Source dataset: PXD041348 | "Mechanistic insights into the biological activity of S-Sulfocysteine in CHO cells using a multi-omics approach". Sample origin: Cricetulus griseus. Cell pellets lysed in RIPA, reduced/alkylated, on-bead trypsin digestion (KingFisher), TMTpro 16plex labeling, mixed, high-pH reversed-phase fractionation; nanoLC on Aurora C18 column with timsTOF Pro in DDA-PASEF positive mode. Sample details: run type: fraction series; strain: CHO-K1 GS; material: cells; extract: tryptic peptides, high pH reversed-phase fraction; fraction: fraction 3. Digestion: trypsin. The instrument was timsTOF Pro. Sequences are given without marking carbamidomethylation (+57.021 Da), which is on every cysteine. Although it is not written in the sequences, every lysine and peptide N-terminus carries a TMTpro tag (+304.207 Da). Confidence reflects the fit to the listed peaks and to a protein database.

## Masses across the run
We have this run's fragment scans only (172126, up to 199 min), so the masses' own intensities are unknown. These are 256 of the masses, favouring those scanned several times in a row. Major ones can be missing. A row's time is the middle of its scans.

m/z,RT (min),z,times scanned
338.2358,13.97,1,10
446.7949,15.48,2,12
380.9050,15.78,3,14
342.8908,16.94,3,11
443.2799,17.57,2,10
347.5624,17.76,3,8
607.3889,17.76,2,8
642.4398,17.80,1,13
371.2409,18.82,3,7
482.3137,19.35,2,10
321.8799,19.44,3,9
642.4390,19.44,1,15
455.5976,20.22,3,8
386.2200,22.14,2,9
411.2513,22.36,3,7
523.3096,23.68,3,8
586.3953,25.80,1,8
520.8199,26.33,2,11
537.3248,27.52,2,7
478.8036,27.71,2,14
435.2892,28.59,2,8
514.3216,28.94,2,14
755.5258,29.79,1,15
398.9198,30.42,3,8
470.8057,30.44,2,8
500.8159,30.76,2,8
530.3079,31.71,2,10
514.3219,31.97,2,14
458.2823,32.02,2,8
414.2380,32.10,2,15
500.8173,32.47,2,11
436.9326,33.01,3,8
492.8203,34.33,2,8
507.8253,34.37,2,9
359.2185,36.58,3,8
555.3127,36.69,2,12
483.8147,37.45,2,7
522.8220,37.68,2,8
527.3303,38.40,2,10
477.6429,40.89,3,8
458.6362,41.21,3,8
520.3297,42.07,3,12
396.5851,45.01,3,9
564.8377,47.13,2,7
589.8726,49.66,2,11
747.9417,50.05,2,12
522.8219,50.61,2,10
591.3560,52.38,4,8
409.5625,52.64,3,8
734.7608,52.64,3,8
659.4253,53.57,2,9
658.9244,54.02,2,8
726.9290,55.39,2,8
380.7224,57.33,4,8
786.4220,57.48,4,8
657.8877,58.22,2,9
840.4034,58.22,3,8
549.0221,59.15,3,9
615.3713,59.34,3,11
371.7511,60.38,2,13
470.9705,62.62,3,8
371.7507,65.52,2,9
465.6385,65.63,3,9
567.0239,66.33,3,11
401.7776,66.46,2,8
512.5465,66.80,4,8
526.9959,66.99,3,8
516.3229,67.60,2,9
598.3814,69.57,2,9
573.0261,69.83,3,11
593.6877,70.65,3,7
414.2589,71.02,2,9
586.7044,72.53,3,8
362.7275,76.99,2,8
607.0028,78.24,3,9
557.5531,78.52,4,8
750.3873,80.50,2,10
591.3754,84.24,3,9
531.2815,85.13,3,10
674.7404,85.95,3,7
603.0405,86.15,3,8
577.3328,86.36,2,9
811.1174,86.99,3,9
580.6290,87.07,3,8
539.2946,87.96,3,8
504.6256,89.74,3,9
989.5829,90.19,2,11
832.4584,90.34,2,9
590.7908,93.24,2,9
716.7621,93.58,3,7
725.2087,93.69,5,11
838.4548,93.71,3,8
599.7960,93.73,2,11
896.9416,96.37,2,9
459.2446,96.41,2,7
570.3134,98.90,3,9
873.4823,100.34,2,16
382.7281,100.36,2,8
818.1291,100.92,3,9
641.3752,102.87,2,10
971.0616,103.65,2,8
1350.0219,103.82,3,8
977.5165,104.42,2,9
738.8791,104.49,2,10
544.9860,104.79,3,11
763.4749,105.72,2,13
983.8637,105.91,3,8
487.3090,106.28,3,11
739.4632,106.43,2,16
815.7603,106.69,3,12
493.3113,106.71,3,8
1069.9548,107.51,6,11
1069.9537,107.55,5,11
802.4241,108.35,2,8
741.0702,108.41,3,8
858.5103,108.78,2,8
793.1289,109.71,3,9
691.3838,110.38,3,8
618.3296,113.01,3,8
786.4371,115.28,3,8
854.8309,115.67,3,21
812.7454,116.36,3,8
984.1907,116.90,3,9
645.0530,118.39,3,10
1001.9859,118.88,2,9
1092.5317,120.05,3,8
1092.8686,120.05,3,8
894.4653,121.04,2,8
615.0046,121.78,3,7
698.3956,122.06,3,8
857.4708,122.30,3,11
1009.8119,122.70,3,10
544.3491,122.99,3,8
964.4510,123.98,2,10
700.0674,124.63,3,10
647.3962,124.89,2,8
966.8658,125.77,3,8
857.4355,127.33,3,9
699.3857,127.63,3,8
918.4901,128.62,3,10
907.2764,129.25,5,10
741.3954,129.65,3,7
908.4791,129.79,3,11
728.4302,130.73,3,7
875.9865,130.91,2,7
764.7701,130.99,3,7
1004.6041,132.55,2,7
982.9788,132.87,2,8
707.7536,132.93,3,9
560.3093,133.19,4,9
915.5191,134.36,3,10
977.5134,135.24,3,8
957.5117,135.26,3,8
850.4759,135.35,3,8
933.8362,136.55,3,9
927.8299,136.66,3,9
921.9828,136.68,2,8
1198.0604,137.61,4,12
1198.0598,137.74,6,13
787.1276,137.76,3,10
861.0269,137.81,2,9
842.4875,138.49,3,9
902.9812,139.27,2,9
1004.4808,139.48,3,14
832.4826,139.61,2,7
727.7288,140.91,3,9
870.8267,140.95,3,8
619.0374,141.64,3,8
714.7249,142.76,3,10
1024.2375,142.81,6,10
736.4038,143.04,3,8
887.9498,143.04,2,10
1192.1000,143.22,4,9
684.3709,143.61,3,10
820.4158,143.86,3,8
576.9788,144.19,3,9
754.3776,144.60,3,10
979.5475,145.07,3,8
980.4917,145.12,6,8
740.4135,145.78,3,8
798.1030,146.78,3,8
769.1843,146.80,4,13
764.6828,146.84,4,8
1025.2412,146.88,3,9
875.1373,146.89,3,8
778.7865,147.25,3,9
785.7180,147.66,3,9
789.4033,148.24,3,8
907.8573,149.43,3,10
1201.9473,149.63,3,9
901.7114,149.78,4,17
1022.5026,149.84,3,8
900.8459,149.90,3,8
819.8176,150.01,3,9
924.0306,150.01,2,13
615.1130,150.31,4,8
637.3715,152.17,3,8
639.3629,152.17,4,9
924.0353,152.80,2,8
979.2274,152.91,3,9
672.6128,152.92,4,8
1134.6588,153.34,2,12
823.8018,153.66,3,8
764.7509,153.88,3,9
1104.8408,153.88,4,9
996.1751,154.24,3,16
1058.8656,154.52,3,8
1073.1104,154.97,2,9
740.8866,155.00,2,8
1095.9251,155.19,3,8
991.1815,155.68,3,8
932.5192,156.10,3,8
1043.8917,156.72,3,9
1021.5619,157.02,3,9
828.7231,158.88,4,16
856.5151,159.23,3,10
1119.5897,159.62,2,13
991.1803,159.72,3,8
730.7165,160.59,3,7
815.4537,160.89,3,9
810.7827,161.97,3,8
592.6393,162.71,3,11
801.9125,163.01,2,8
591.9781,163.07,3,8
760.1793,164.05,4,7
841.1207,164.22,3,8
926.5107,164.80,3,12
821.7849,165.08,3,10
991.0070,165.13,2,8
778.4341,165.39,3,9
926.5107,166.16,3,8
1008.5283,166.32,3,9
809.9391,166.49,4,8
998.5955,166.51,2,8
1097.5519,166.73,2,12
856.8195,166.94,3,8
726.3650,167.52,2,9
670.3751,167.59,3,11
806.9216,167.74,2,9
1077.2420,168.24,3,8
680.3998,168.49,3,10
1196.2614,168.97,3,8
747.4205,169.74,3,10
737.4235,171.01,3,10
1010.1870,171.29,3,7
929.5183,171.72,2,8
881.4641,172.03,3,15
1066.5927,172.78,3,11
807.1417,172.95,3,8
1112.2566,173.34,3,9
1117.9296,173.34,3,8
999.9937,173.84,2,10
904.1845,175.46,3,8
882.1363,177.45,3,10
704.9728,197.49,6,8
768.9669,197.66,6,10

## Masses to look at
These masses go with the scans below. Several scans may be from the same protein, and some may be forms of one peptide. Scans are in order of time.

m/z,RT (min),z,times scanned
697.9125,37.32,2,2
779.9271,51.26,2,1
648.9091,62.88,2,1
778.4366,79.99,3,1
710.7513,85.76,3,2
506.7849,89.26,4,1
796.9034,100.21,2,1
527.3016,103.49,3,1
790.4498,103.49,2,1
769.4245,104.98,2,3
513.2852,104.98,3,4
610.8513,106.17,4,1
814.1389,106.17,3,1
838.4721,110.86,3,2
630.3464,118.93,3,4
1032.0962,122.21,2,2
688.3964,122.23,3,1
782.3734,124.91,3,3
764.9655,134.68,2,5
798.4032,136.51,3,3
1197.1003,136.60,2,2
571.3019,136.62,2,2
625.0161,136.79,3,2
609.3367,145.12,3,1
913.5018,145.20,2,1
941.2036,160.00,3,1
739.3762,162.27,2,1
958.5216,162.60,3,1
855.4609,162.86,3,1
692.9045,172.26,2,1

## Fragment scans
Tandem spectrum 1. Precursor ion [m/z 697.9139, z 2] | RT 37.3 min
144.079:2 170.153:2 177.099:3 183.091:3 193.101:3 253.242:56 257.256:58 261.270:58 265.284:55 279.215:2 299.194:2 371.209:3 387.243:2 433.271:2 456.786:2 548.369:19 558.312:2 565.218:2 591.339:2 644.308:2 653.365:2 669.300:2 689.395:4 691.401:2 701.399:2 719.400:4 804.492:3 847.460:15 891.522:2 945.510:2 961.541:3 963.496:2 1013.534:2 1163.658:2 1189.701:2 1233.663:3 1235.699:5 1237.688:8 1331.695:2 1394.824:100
Assigned peaks: 548.369 is y2 +PK, 804.492 is y4 +QQ, 891.522 is y5 +S, 433.271 is b1 +Q, 591.339 is b3 +AS, 719.400 is b4 +Q, 847.460 is b5 +Q, 701.399 is b4-18, 691.401 is a4, 689.395 is precursor-17^2, 1394.824 is precursor
Proposed sequence: QASQQPK
Probability correct: 90%
From: DNA polymerase delta subunit 3 (H671_3g8896, A0A061IHA4)

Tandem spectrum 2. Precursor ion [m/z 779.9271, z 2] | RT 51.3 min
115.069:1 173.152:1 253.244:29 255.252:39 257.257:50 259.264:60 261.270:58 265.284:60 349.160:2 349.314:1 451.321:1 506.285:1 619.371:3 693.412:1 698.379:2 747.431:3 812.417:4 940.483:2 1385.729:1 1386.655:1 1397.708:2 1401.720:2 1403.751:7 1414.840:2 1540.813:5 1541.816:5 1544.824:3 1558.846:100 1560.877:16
Assigned peaks: 451.321 is y1 +K, 698.379 is y3 +CS, 812.417 is y4 +N, 940.483 is y5 +Q, 506.285 is b2 +SN, 619.371 is b3 +L, 747.431 is b4 +Q, 1558.846 is precursor
Proposed sequence: SNLQNCSK
Probability correct: 90%
From: DNA polymerase delta subunit 3 (H671_3g8896, A0A061IHA4)

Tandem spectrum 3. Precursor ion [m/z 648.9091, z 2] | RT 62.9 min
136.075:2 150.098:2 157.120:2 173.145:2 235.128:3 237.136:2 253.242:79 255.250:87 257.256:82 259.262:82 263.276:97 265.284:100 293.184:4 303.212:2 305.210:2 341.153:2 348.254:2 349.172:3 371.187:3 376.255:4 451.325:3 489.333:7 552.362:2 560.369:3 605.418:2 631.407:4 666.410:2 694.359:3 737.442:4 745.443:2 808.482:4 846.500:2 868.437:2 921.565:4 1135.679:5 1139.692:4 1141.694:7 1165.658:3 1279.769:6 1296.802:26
Assigned peaks: 451.325 is y1 +K, 552.362 is y2 +T, 666.410 is y3 +N, 737.442 is y4 +A, 808.482 is y5 +A, 921.565 is y6 +L, 376.255 is b1 +A, 489.333 is b2 +L, 560.369 is b3 +A, 631.407 is b4 +A, 745.443 is b5 +N, 846.500 is b6 +T, 348.254 is a1, 1296.802 is precursor
Proposed sequence: ALAANTK
Probability correct: 90%
From: D-aminoacyl-tRNA deacylase (H671_5g14916, A0A061I3B6)

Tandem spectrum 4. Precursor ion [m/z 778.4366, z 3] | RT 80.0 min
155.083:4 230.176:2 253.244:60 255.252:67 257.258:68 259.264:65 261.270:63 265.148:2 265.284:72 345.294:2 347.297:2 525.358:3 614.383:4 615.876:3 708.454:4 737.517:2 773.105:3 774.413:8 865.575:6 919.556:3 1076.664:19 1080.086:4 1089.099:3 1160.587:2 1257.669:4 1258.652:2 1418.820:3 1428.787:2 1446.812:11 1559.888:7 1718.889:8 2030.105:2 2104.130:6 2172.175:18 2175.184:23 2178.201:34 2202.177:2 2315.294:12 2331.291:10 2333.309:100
Assigned peaks: 614.383 is y2 +YK, 774.413 is y3 +C, 1160.587 is y7, 1257.669 is y8 +P, 737.517 is b1 +K, 865.575 is b2 +Q, 1076.664 is b4 +PN, 615.876 is b6^2 +PG, 1446.812 is b8 +SE, 1559.888 is b9 +L, 1428.787 is b8-18, 1418.820 is a8, 2333.309 is precursor
Proposed sequence: KQPNPGSELCYK
Probability correct: 90%
From: Tubulin tyrosine ligase-like family, member 12 (Ttll12, G3HXU0)

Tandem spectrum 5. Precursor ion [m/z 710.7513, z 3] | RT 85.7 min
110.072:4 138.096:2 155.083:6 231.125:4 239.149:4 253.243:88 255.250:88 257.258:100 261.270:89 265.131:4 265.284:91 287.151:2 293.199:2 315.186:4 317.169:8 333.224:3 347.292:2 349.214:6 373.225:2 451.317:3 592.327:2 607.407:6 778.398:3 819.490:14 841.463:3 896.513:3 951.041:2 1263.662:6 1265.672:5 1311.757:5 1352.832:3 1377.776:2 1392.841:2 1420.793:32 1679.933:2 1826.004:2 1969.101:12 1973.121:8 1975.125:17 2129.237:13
Assigned peaks: 451.317 is y1 +K, 607.407 is y3 +GV, 819.490 is y5 +PD, 1352.832 is y7 +TK, 592.327 is b3 +ESA, 778.398 is b4 +W, 1311.757 is b6 +TK, 1679.933 is b10
Proposed sequence: ESAWTKPDGVK
Probability correct: 90%
From: Transcription elongation regulator 1 (Tcerg1, A0A9J7FCG0)

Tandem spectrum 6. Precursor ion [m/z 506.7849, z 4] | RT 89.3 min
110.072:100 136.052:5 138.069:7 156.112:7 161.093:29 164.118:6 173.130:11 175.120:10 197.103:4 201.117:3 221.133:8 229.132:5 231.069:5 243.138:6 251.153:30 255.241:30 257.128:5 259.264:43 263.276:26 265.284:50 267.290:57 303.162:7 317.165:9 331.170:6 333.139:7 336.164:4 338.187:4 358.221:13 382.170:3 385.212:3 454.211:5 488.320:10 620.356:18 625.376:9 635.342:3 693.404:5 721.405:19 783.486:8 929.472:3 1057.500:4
Assigned peaks: 175.120 is y1 +R, 488.320 is y4 +SII, 625.376 is y5 +H, 620.356 is b3 +SLD, 721.405 is b4 +T, 110.072 is imm(H)
Proposed sequence: SLDTHVTNNLHSIIR
Probability correct: 90%
From: Tubulin tyrosine ligase-like family, member 12 (Ttll12, G3HXU0)

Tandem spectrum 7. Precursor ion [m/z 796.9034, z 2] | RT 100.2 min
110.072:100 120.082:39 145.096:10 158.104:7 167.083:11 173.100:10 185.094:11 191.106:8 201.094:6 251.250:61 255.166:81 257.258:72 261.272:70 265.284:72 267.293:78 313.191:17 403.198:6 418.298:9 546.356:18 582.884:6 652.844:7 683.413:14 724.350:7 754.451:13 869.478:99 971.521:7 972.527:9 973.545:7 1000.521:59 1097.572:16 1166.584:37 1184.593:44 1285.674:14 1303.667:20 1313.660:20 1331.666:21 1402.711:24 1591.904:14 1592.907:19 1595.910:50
Assigned peaks: 191.106 is y2 +TA, 418.298 is b1 +I, 546.356 is b2 +Q, 683.413 is b3 +H, 754.451 is b4 +A, 869.478 is b5 +D, 1000.521 is b6 +M, 1097.572 is b7 +P, 1184.593 is b8 +S, 1331.666 is b9 +F, 1402.711 is b10 +A, 1166.584 is b8-18, 1313.660 is b9-18, 972.527 is a6, 403.198 is PSFA internal, 110.072 is imm(H), 120.082 is imm(F)
Proposed sequence: IQHADMPSFATA
Probability correct: 99%
From: Tubulin tyrosine ligase-like family, member 12 (Ttll12, G3HXU0)

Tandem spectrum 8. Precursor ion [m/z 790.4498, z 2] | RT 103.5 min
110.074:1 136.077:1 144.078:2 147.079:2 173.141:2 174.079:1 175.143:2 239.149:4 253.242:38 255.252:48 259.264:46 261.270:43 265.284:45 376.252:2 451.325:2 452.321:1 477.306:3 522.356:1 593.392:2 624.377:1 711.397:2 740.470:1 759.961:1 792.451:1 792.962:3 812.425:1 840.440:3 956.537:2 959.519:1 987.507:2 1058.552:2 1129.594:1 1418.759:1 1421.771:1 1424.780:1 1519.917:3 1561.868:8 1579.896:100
Assigned peaks: 451.325 is y1 +K, 522.356 is y2 +A, 593.392 is y3 +A, 740.470 is y4 +F, 956.537 is y6 +SE, 376.252 is b1 +A, 477.306 is b2 +T, 624.377 is b3 +F, 711.397 is b4 +S, 840.440 is b5 +E, 987.507 is b6 +F, 1058.552 is b7 +A, 1129.594 is b8 +A, 959.519 is a6, 1579.896 is precursor
Proposed sequence: ATFSEFAAK
Probability correct: 90%
From: Transcription elongation regulator 1 (Tcerg1, A0A9J7FCG0)

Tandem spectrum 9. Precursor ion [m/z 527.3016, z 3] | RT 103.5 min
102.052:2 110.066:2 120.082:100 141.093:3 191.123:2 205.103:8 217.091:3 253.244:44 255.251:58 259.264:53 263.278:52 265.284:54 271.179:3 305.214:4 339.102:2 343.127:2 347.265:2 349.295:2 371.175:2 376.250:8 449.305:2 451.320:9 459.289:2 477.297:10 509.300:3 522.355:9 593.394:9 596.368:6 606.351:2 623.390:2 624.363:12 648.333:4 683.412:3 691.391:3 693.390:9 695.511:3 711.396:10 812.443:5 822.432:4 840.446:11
The same neutral mass as scan 8, at another charge and at about the same time. Recurring here: scan 8's b1, b2, b3, b4, b5, y1, y2 and y3.
Assigned peaks: 451.320 is y1 +K, 522.355 is y2 +A, 593.394 is y3 +A, 376.250 is b1 +A, 477.297 is b2 +T, 624.363 is b3 +F, 711.396 is b4 +S, 840.446 is b5 +E, 459.289 is b2-18, 606.351 is b3-18, 693.390 is b4-18, 822.432 is b5-18, 449.305 is a2, 596.368 is a3, 812.443 is a5, 120.082 is imm(F), 305.214 is intact tag
Proposed sequence: ATFSEFAAK
Probability correct: 99%
From: Transcription elongation regulator 1 (Tcerg1, A0A9J7FCG0)

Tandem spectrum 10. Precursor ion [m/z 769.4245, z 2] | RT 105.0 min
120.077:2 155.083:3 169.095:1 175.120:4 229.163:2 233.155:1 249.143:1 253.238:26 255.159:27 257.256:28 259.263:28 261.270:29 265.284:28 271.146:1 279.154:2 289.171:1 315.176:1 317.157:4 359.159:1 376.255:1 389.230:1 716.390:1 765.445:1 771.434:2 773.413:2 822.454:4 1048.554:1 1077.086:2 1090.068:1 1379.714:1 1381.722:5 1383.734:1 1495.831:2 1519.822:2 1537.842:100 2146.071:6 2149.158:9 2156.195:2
Assigned peaks: 175.120 is y1 +R, 765.445 is y6, 822.454 is y7 +G, 1048.554 is y9 +PE, 376.255 is b1 +A, 716.390 is b5, 773.413 is b6 +G, 1537.842 is precursor
Proposed sequence: AGGPEGPPWLPR
Probability correct: 90%
From: Tubulin tyrosine ligase-like family, member 12 (Ttll12, G3HXU0)

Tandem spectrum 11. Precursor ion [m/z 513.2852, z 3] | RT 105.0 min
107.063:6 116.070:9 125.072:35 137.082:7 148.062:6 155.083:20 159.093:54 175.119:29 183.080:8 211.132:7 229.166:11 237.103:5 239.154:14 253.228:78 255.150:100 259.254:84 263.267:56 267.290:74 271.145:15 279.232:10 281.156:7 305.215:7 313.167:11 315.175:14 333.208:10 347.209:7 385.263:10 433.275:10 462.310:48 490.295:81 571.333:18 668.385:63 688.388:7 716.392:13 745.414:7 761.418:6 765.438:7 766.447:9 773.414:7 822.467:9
The same neutral mass as scan 10, in a different charge state and at about the same time. Shared peaks include that scan's b5, b6, y1, y6 and y7.
Assigned peaks: 175.119 is y1 +R, 385.263 is y3 +LP, 571.333 is y4 +W, 668.385 is y5 +P, 765.438 is y6 +P, 822.467 is y7 +G, 433.275 is b2 +AG, 490.295 is b3 +G, 716.392 is b5 +PE, 773.414 is b6 +G, 255.150 is y2-17, 745.414 is a6, 155.083 is GP internal, 159.093 is imm(W), 305.215 is intact tag
Proposed sequence: AGGPEGPPWLPR
Probability correct: 99%
From: Tubulin tyrosine ligase-like family, member 12 (Ttll12, G3HXU0)

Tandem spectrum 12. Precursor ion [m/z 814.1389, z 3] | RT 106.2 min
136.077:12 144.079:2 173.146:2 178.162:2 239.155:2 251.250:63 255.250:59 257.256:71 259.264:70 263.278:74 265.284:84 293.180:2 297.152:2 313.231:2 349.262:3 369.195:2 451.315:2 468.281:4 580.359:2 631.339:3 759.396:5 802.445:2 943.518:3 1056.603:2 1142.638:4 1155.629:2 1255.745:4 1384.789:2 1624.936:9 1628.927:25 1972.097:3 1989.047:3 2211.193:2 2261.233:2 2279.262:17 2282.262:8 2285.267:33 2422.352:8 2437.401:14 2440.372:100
Assigned peaks: 451.315 is y1 +K, 580.359 is y2 +E, 1255.745 is y5 +ENK, 1384.789 is y6 +E, 468.281 is b1 +Y, 631.339 is b2 +Y, 759.396 is b3 +Q, 943.518 is b5 +AI, 1056.603 is b6 +L, 2440.372 is precursor, 136.077 is imm(Y)
Proposed sequence: YYQAILEENKEK
Probability correct: 90%
From: Tubulin tyrosine ligase-like family, member 12 (Ttll12, G3HXU0)

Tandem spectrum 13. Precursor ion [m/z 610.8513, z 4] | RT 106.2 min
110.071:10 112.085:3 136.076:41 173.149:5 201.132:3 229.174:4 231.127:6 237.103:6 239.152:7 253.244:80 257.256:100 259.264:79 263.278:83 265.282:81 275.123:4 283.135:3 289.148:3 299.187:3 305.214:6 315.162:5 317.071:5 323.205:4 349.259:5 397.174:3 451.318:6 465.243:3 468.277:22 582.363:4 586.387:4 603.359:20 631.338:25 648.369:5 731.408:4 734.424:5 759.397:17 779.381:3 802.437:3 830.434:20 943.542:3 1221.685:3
Same neutral mass as scan 12, in a different charge state and at about the same time. Shared peaks include scan 12's b1, b2, b3 and y1.
Assigned peaks: 451.318 is y1 +K, 468.277 is b1 +Y, 631.338 is b2 +Y, 759.397 is b3 +Q, 830.434 is b4 +A, 731.408 is a3, 802.437 is a4, 136.076 is imm(Y), 305.214 is intact tag
Proposed sequence: YYQAILEENKEK
Probability correct: 90%
From: Tubulin tyrosine ligase-like family, member 12 (Ttll12, G3HXU0)

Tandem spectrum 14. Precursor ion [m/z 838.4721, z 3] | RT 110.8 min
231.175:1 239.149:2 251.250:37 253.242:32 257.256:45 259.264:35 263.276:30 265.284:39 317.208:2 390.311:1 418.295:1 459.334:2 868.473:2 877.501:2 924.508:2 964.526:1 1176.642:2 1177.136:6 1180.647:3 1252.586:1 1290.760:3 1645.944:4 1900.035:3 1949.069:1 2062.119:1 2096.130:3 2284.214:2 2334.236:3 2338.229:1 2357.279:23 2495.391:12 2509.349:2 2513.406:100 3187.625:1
Assigned peaks: 1645.944 is y8, 924.508 is y10^2 +SD, 1949.069 is y11 +T, 2096.130 is y12 +F, 418.295 is b1 +L, 868.473 is b5, 1900.035 is b11, 877.501 is b10-17^2, 390.311 is a1, 2513.406 is precursor
Proposed sequence: LFTSDLQDKNEYK
Probability correct: 90%
From: Nucleoporin Nup37 (Nup37, G3H675)

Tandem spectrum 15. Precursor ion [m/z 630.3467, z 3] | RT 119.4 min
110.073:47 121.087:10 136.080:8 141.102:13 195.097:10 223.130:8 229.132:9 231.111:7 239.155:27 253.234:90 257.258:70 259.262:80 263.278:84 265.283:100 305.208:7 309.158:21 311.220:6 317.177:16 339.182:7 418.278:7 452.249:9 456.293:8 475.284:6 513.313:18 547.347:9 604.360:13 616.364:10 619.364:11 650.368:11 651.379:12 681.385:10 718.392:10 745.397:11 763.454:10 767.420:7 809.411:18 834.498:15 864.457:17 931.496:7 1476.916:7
Assigned peaks: 456.293 is y4, 513.313 is y5 +G, 650.368 is y6 +H, 763.454 is y7 +L, 834.498 is y8 +A, 452.249 is b1 +M(ox), 809.411 is b4 +LDE, 317.177 is y6-17^2, 616.364 is b3-64, 110.073 is imm(H)
Proposed sequence: M(ox)LDEFVALHGPALR
Probability correct: 99%
From: Tubulin tyrosine ligase-like family, member 12 (Ttll12, G3HXU0)

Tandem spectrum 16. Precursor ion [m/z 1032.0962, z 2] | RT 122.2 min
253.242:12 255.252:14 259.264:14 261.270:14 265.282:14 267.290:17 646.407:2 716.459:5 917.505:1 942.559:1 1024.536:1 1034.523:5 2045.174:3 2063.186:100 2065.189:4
Assigned peaks: 716.459 is y4, 942.559 is y6 +PE, 646.407 is b3 +LLD, 2063.186 is precursor
Proposed sequence: LLDLSSSTPEPPAK
Probability correct: 60%
From: Tubulin tyrosine ligase-like family, member 12 (Ttll12, G3HXU0), if the peptide is right

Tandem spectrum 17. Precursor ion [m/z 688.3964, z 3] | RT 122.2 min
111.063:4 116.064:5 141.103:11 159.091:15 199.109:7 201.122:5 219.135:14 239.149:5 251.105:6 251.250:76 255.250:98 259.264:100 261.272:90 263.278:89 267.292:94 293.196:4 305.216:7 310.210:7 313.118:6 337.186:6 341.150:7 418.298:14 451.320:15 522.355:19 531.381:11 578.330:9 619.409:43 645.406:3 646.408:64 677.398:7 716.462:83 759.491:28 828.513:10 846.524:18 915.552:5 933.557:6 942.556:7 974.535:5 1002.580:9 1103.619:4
Assigned peaks: 451.320 is y1 +K, 522.355 is y2 +A, 619.409 is y3 +P, 310.210 is y3^2, 716.462 is y4 +P, 942.556 is y6 +PE, 418.298 is b1 +L, 531.381 is b2 +L, 646.408 is b3 +D, 759.491 is b4 +L, 846.524 is b5 +S, 933.557 is b6 +S, 828.513 is b5-18, 915.552 is b6-18, 1002.580 is b7-18, 1103.619 is b8-18, 305.216 is intact tag
Proposed sequence: LLDLSSSTPEPPAK
Probability correct: 99%
From: Tubulin tyrosine ligase-like family, member 12 (Ttll12, G3HXU0)

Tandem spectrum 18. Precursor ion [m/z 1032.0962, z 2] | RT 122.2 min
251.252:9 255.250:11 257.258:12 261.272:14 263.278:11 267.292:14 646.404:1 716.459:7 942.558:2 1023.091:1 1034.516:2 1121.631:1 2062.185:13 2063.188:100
The same neutral mass as scan 17, at another charge and at about the same time. The peaks in common include that scan's b3, y4 and y6.
Assigned peaks: 716.459 is y4, 942.558 is y6 +PE, 646.404 is b3 +LLD, 1121.631 is b8, 1023.091 is precursor-18^2, 2063.188 is precursor
Proposed sequence: LLDLSSSTPEPPAK
Probability correct: 60%
From: Tubulin tyrosine ligase-like family, member 12 (Ttll12, G3HXU0), if the peptide is right

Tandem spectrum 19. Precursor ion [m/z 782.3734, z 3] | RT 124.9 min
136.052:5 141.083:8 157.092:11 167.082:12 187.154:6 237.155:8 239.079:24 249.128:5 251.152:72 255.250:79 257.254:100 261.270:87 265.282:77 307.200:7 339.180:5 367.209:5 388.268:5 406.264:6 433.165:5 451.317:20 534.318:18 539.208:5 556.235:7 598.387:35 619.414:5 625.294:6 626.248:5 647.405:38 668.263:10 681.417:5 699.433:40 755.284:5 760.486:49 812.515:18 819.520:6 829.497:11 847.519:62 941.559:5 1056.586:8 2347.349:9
Assigned peaks: 451.317 is y1 +K
Proposed sequence: DMCSFDTEQPFTMK
Probability correct: 60%
From: Protein kinase C (Prkci, A0A8C2LDE5), if the peptide is right
Further peaks fit a co-eluting peptide: TQILSPNTQDELTFK/3 at m/z 781.77, with 534.318 is b2, 598.387 is y2, 647.405 is b3, 699.433 is y3, 760.486 is b4, 812.515 is y4, 847.519 is b5, 941.559 is y5, 1056.586 is y6

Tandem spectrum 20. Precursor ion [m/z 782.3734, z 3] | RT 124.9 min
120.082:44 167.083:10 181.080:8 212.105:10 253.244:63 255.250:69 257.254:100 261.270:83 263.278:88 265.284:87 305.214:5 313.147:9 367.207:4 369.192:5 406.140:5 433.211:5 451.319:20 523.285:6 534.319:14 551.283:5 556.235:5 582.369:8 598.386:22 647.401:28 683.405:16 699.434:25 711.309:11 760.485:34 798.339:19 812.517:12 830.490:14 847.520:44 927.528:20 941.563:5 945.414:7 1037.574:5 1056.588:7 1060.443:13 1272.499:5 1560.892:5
Assigned peaks: 451.319 is y1 +K, 582.369 is y2 +M, 683.405 is y3 +T, 830.490 is y4 +F, 927.528 is y5 +P, 551.283 is b2 +DM, 711.309 is b3 +C, 798.339 is b4 +S, 945.414 is b5 +F, 1060.443 is b6 +D, 1037.574 is y6-18, 1272.499 is b8-18, 523.285 is a2, 120.082 is imm(F), 305.214 is intact tag
Proposed sequence: DMCSFDTEQPFTMK
Probability correct: 99%
From: Protein kinase C (Prkci, A0A8C2LDE5)
Further peaks fit a co-eluting peptide: TQILSPNTQDELTFK/3 at m/z 781.77, with 534.319 is b2, 598.386 is y2, 647.401 is b3, 699.434 is y3, 760.485 is b4, 812.517 is y4, 847.520 is b5, 941.563 is y5, 1056.588 is y6

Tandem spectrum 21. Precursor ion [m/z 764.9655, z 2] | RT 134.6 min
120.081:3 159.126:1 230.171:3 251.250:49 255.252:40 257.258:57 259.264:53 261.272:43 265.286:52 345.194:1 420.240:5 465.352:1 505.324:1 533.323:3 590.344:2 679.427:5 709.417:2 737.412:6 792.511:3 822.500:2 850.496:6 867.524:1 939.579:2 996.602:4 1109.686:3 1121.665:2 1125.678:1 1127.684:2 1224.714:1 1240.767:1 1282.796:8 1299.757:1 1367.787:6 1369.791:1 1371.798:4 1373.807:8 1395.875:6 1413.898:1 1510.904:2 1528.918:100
Assigned peaks: 679.427 is y3 +KLD, 792.511 is y4 +I, 939.579 is y5 +F, 996.602 is y6 +G, 1109.686 is y7 +I, 420.240 is b1 +D, 533.323 is b2 +I, 590.344 is b3 +G, 737.412 is b4 +F, 850.496 is b5 +I, 1282.796 is b6 +K, 1395.875 is b7 +L, 505.324 is a2, 709.417 is a4, 822.500 is a5, 1528.918 is precursor, 120.081 is imm(F)
Proposed sequence: DIGFIKLD
Probability correct: 90%
From: Small ribosomal subunit protein uS14 (LOC100765721, A0A9J7GQB5)

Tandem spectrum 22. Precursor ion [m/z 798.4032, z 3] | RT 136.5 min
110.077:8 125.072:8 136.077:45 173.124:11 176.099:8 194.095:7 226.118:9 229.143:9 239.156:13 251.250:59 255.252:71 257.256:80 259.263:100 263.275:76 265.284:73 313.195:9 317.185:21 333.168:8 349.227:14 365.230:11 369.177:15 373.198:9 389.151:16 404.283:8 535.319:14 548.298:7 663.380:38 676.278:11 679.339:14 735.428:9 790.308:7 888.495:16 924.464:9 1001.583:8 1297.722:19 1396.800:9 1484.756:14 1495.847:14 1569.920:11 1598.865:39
Assigned peaks: 676.278 is y5, 790.308 is y6 +N, 404.283 is b1 +V, 535.319 is b2 +M, 663.380 is b3 +Q, 888.495 is b5 +PQ, 1001.583 is b6 +I
Proposed sequence: VMQPQILEVNFNPDCER
Probability correct: 90%
From: Tubulin tyrosine ligase-like family, member 12 (Ttll12, G3HXU0)

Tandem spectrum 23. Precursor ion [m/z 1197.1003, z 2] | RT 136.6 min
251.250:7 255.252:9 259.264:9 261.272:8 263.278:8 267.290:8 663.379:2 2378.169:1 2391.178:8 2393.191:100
Assigned peaks: 663.379 is b3 +VMQ, 2393.191 is precursor
Proposed sequence: VMQPQILEVNFNPDCER
Probability correct: 60%
From: Tubulin tyrosine ligase-like family, member 12 (Ttll12, G3HXU0), if the peptide is right

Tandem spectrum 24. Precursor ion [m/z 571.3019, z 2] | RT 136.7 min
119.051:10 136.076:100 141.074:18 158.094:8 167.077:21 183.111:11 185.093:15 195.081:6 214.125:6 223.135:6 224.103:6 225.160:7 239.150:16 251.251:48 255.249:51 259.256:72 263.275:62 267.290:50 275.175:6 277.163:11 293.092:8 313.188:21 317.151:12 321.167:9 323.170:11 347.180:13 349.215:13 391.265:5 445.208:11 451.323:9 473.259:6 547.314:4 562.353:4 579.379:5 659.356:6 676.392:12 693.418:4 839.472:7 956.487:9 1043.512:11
Assigned peaks: -
Proposed sequence: no reliable match

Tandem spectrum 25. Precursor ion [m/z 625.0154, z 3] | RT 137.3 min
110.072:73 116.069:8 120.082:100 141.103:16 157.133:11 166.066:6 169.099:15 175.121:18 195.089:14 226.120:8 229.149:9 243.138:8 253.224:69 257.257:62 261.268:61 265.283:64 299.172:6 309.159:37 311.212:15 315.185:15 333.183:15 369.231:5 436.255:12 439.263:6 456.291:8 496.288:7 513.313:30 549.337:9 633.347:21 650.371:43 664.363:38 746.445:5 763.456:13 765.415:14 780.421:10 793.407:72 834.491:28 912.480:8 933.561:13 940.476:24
Against scan 15, this peptide measures about 15.99 Da lighter. Recurring here: scan 15's y4, y5, y6, y7 and y8. Moved by the same mass: that scan's b1 to 436.255, b4 to 793.407.
Assigned peaks: 175.121 is y1 +R, 456.291 is y4 +PAL, 513.313 is y5 +G, 650.371 is y6 +H, 763.456 is y7 +L, 834.491 is y8 +A, 933.561 is y9 +V, 436.255 is b1 +M, 549.337 is b2 +L, 664.363 is b3 +D, 793.407 is b4 +E, 940.476 is b5 +F, 439.263 is y4-17, 496.288 is y5-17, 633.347 is y6-17, 765.415 is a4, 912.480 is a5, 195.089 is HG internal, 226.120 is GPA internal, 110.072 is imm(H), 120.082 is imm(F)
Proposed sequence: MLDEFVALHGPALR
Probability correct: 99%
From: Tubulin tyrosine ligase-like family, member 12 (Ttll12, G3HXU0)

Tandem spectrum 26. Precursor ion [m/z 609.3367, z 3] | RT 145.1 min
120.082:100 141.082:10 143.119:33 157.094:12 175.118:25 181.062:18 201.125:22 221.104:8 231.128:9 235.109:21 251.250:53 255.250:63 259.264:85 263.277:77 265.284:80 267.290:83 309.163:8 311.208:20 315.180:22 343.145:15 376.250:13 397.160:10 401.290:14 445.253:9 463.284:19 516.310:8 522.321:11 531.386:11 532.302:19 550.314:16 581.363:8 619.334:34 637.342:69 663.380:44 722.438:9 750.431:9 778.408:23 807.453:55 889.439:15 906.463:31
Assigned peaks: 175.118 is y1 +R, 401.290 is y3 +LL, 516.310 is y4 +D, 663.380 is y5 +F, 778.408 is y6 +D, 906.463 is y7 +Q, 376.250 is b1 +A, 463.284 is b2 +S, 550.314 is b3 +S, 637.342 is b4 +S, 750.431 is b5 +L, 807.453 is b6 +G, 889.439 is y7-17, 532.302 is b3-18, 619.334 is b4-18, 522.321 is a3, 722.438 is a5, 120.082 is imm(F)
Proposed sequence: ASSSLGLQDFDLLR
Probability correct: 99%
From: Protein kinase C (Prkci, A0A8C2LDE5)

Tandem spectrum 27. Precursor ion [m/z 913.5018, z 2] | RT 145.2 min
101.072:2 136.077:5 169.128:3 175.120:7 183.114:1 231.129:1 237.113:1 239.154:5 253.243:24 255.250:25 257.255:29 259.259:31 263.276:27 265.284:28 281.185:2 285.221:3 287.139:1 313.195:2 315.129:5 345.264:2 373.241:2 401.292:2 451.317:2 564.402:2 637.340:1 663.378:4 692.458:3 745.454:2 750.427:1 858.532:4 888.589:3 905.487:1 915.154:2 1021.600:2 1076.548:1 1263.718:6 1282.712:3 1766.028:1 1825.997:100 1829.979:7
Same neutral mass as scan 26, at another charge and at about the same time. Shared peaks include scan 26's b4, b5, y1, y3 and y5.
Assigned peaks: 175.120 is y1 +R, 401.292 is y3 +LL, 663.378 is y5 +FD, 1076.548 is y9, 637.340 is b4, 750.427 is b5 +L, 1825.997 is precursor
Proposed sequence: ASSSLGLQDFDLLR
Probability correct: 90%
From: Protein kinase C (Prkci, A0A8C2LDE5)

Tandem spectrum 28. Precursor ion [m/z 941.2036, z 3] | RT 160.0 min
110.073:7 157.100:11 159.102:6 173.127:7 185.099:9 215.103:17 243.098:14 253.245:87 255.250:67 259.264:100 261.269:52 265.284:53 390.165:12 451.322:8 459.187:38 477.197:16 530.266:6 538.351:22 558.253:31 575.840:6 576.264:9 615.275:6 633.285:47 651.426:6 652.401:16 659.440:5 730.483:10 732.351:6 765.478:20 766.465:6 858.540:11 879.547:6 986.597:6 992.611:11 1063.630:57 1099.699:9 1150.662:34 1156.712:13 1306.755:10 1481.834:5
Assigned peaks: 451.322 is y1 +K, 538.351 is y2 +S, 652.401 is y3 +N, 765.478 is y4 +L, 992.611 is y7 +GAV, 659.440 is b3 +QLL, 730.483 is b4 +A, 858.540 is b5 +Q, 986.597 is b6 +Q, 1099.699 is b7 +L, 1156.712 is b8 +G
Proposed sequence: QLLAQQLGAESADSIGAVLNSK
Probability correct: 99%
From: N(6)-adenosine-methyltransferase non-catalytic subunit METTL14 (A0A8C2MK10)

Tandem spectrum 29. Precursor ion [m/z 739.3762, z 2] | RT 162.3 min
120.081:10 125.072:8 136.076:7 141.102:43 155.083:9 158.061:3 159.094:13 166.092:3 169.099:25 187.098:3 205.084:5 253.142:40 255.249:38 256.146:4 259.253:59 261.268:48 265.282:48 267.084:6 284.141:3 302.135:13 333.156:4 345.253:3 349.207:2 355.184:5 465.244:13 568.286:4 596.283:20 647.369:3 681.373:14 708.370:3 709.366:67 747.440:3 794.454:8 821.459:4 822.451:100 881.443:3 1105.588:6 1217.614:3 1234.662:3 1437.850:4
Assigned peaks: 205.084 is y2 +AD, 302.135 is y3 +P, 465.244 is b1 +C, 596.283 is b2 +M, 709.366 is b3 +L, 822.451 is b4 +L, 1105.588 is b6 +PW, 568.286 is a2, 681.373 is a3, 794.454 is a4, 159.094 is imm(W)
Proposed sequence: CMLLPWAPAD
Probability correct: 99%
From: Tubulin tyrosine ligase-like family, member 12 (Ttll12, G3HXU0)

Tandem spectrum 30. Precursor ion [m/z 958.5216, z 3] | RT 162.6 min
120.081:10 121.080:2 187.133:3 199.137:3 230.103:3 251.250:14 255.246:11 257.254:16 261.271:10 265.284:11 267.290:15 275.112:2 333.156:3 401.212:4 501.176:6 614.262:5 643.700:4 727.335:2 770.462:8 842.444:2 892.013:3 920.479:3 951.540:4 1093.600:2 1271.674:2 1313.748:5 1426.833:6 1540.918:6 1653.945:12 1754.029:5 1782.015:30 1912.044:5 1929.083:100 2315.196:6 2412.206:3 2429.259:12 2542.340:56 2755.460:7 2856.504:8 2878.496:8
Assigned peaks: 1313.748 is b9, 1426.833 is b10 +L, 770.462 is b11^2 +L, 1653.945 is b12 +N, 1782.015 is b13 +Q, 1929.083 is b14 +F, 1093.600 is b16^2 +PC, 2315.196 is b17 +E, 2429.259 is b18 +N, 2542.340 is b19 +L, 1271.674 is b19^2, 1912.044 is b14-17, 2412.206 is b18-17, 1754.029 is a13, 501.176 is PCEN internal, 614.262 is PCENL internal, 120.081 is imm(F)
Proposed sequence: ALSQERPQVLLNQFPCENLLTV
Probability correct: 90%
From: Tubulin tyrosine ligase-like family, member 12 (Ttll12, G3HXU0)

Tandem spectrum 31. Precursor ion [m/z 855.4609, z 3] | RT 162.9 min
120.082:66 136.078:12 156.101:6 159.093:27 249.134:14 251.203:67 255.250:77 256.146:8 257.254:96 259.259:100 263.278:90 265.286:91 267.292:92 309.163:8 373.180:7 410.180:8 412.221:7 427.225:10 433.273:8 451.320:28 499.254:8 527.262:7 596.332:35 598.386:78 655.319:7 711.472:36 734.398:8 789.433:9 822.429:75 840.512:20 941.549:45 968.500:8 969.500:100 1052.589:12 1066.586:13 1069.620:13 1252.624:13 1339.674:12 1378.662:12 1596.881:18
Assigned peaks: 451.320 is y1 +K, 598.386 is y2 +F, 711.472 is y3 +I, 840.512 is y4 +E, 941.549 is y5 +T, 1069.620 is y6 +Q, 433.273 is b1 +Q, 596.332 is b2 +Y, 822.429 is b4 +PE, 969.500 is b5 +F, 1252.624 is b7 +PW, 1339.674 is b8 +S, 1052.589 is y6-17, 789.433 is y11-18^2, 1378.662 is b9-18, 527.262 is PWSGV internal, 655.319 is PWSGVQ internal, 120.082 is imm(F), 136.078 is imm(Y), 159.093 is imm(W)
Proposed sequence: QYPEFPWSGVQTEIFK
Probability correct: 99%
From: Tubulin tyrosine ligase-like family, member 12 (Ttll12, G3HXU0)

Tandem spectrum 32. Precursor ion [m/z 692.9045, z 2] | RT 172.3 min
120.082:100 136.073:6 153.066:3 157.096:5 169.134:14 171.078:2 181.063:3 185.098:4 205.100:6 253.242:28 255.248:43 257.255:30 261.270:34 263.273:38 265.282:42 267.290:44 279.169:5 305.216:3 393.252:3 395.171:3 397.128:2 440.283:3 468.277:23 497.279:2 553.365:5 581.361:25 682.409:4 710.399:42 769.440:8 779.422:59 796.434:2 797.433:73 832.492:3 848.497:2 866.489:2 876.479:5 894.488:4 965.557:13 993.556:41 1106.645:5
Assigned peaks: 279.169 is y2 +FL, 468.277 is b1 +Y, 581.361 is b2 +I, 710.399 is b3 +E, 797.433 is b4 +S, 894.488 is b5 +P, 993.556 is b6 +V, 1106.645 is b7 +L, 779.422 is b4-18, 876.479 is b5-18, 440.283 is a1, 553.365 is a2, 682.409 is a3, 769.440 is a4, 866.489 is a5, 965.557 is a6, 120.082 is imm(F), 136.073 is imm(Y), 305.216 is intact tag
Proposed sequence: YIESPVLFL
Probability correct: 99%
From: Tubulin tyrosine ligase-like family, member 12 (Ttll12, G3HXU0)

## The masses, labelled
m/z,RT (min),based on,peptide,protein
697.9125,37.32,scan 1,QASQQPK,DNA polymerase delta subunit 3 (A0A061IHA4)
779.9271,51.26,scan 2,SNLQNCSK,DNA polymerase delta subunit 3 (A0A061IHA4)
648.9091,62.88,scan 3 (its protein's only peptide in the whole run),ALAANTK,D-aminoacyl-tRNA deacylase (A0A061I3B6) (rests on one peptide)
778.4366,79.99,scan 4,KQPNPGSELCYK,Ttll12
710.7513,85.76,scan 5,ESAWTKPDGVK,Tcerg1
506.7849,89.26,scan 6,SLDTHVTNNLHSIIR,Ttll12
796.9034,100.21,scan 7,IQHADMPSFATA,Ttll12
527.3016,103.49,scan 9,ATFSEFAAK,Tcerg1
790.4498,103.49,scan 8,ATFSEFAAK,Tcerg1
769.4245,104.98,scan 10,AGGPEGPPWLPR,Ttll12
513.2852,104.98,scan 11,AGGPEGPPWLPR,Ttll12
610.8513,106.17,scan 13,YYQAILEENKEK,Ttll12
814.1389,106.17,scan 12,YYQAILEENKEK,Ttll12
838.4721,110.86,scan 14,LFTSDLQDKNEYK,Nup37
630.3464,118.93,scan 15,M(ox)LDEFVALHGPALR,Ttll12
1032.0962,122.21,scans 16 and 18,LLDLSSSTPEPPAK (uncertain),"Ttll12, if the peptide is right"
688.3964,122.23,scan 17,LLDLSSSTPEPPAK,Ttll12
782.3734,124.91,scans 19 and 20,DMCSFDTEQPFTMK,Prkci
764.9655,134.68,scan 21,DIGFIKLD,Small ribosomal subunit protein uS14 (A0A9J7GQB5)
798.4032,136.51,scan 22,VMQPQILEVNFNPDCER,Ttll12
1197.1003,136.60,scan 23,VMQPQILEVNFNPDCER (uncertain),"Ttll12, if the peptide is right"
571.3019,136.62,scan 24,unlabelled,-
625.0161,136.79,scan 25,MLDEFVALHGPALR,Ttll12
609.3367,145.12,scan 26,ASSSLGLQDFDLLR,Prkci
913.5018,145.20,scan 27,ASSSLGLQDFDLLR,Prkci
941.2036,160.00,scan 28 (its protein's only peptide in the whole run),QLLAQQLGAESADSIGAVLNSK,N(6)-adenosine-methyltransferase non-catalytic subunit METTL14 (A0A8C2MK10) (rests on one peptide)
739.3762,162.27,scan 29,CMLLPWAPAD,Ttll12
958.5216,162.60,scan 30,ALSQERPQVLLNQFPCENLLTV,Ttll12
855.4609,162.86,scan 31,QYPEFPWSGVQTEIFK,Ttll12
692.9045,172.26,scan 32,YIESPVLFL,Ttll12

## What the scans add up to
- Scans 1 and 2: 2 peptides of DNA polymerase delta subunit 3 (H671_3g8896, A0A061IHA4). These scans cover residues 124-131 and 182-188 of its 499 residues.
- Scans 4, 6, 7, 10, 11, 12, 13, 15, 17, 22, 25, 29, 30, 31 and 32: 12 peptides of Tubulin tyrosine ligase-like family, member 12 (Ttll12, G3HXU0). These scans cover residues 37-50, 100-111, 212-223, 265-300, 357-378, 389-400, 437-451, 463-471, 549-564 and 609-625 of its 655 residues. Scans 16, 18 and 23 may belong here too.
- Scans 5, 8 and 9: 2 peptides of Transcription elongation regulator 1 (Tcerg1, A0A9J7FCG0). These scans cover residues 156-166 and 768-776 of its 1121 residues.
- Scans 20, 26 and 27: 2 peptides of Protein kinase C (Prkci, A0A8C2LDE5). These scans cover residues 56-69 and 245-258 of its 596 residues. Scan 19 may belong here too.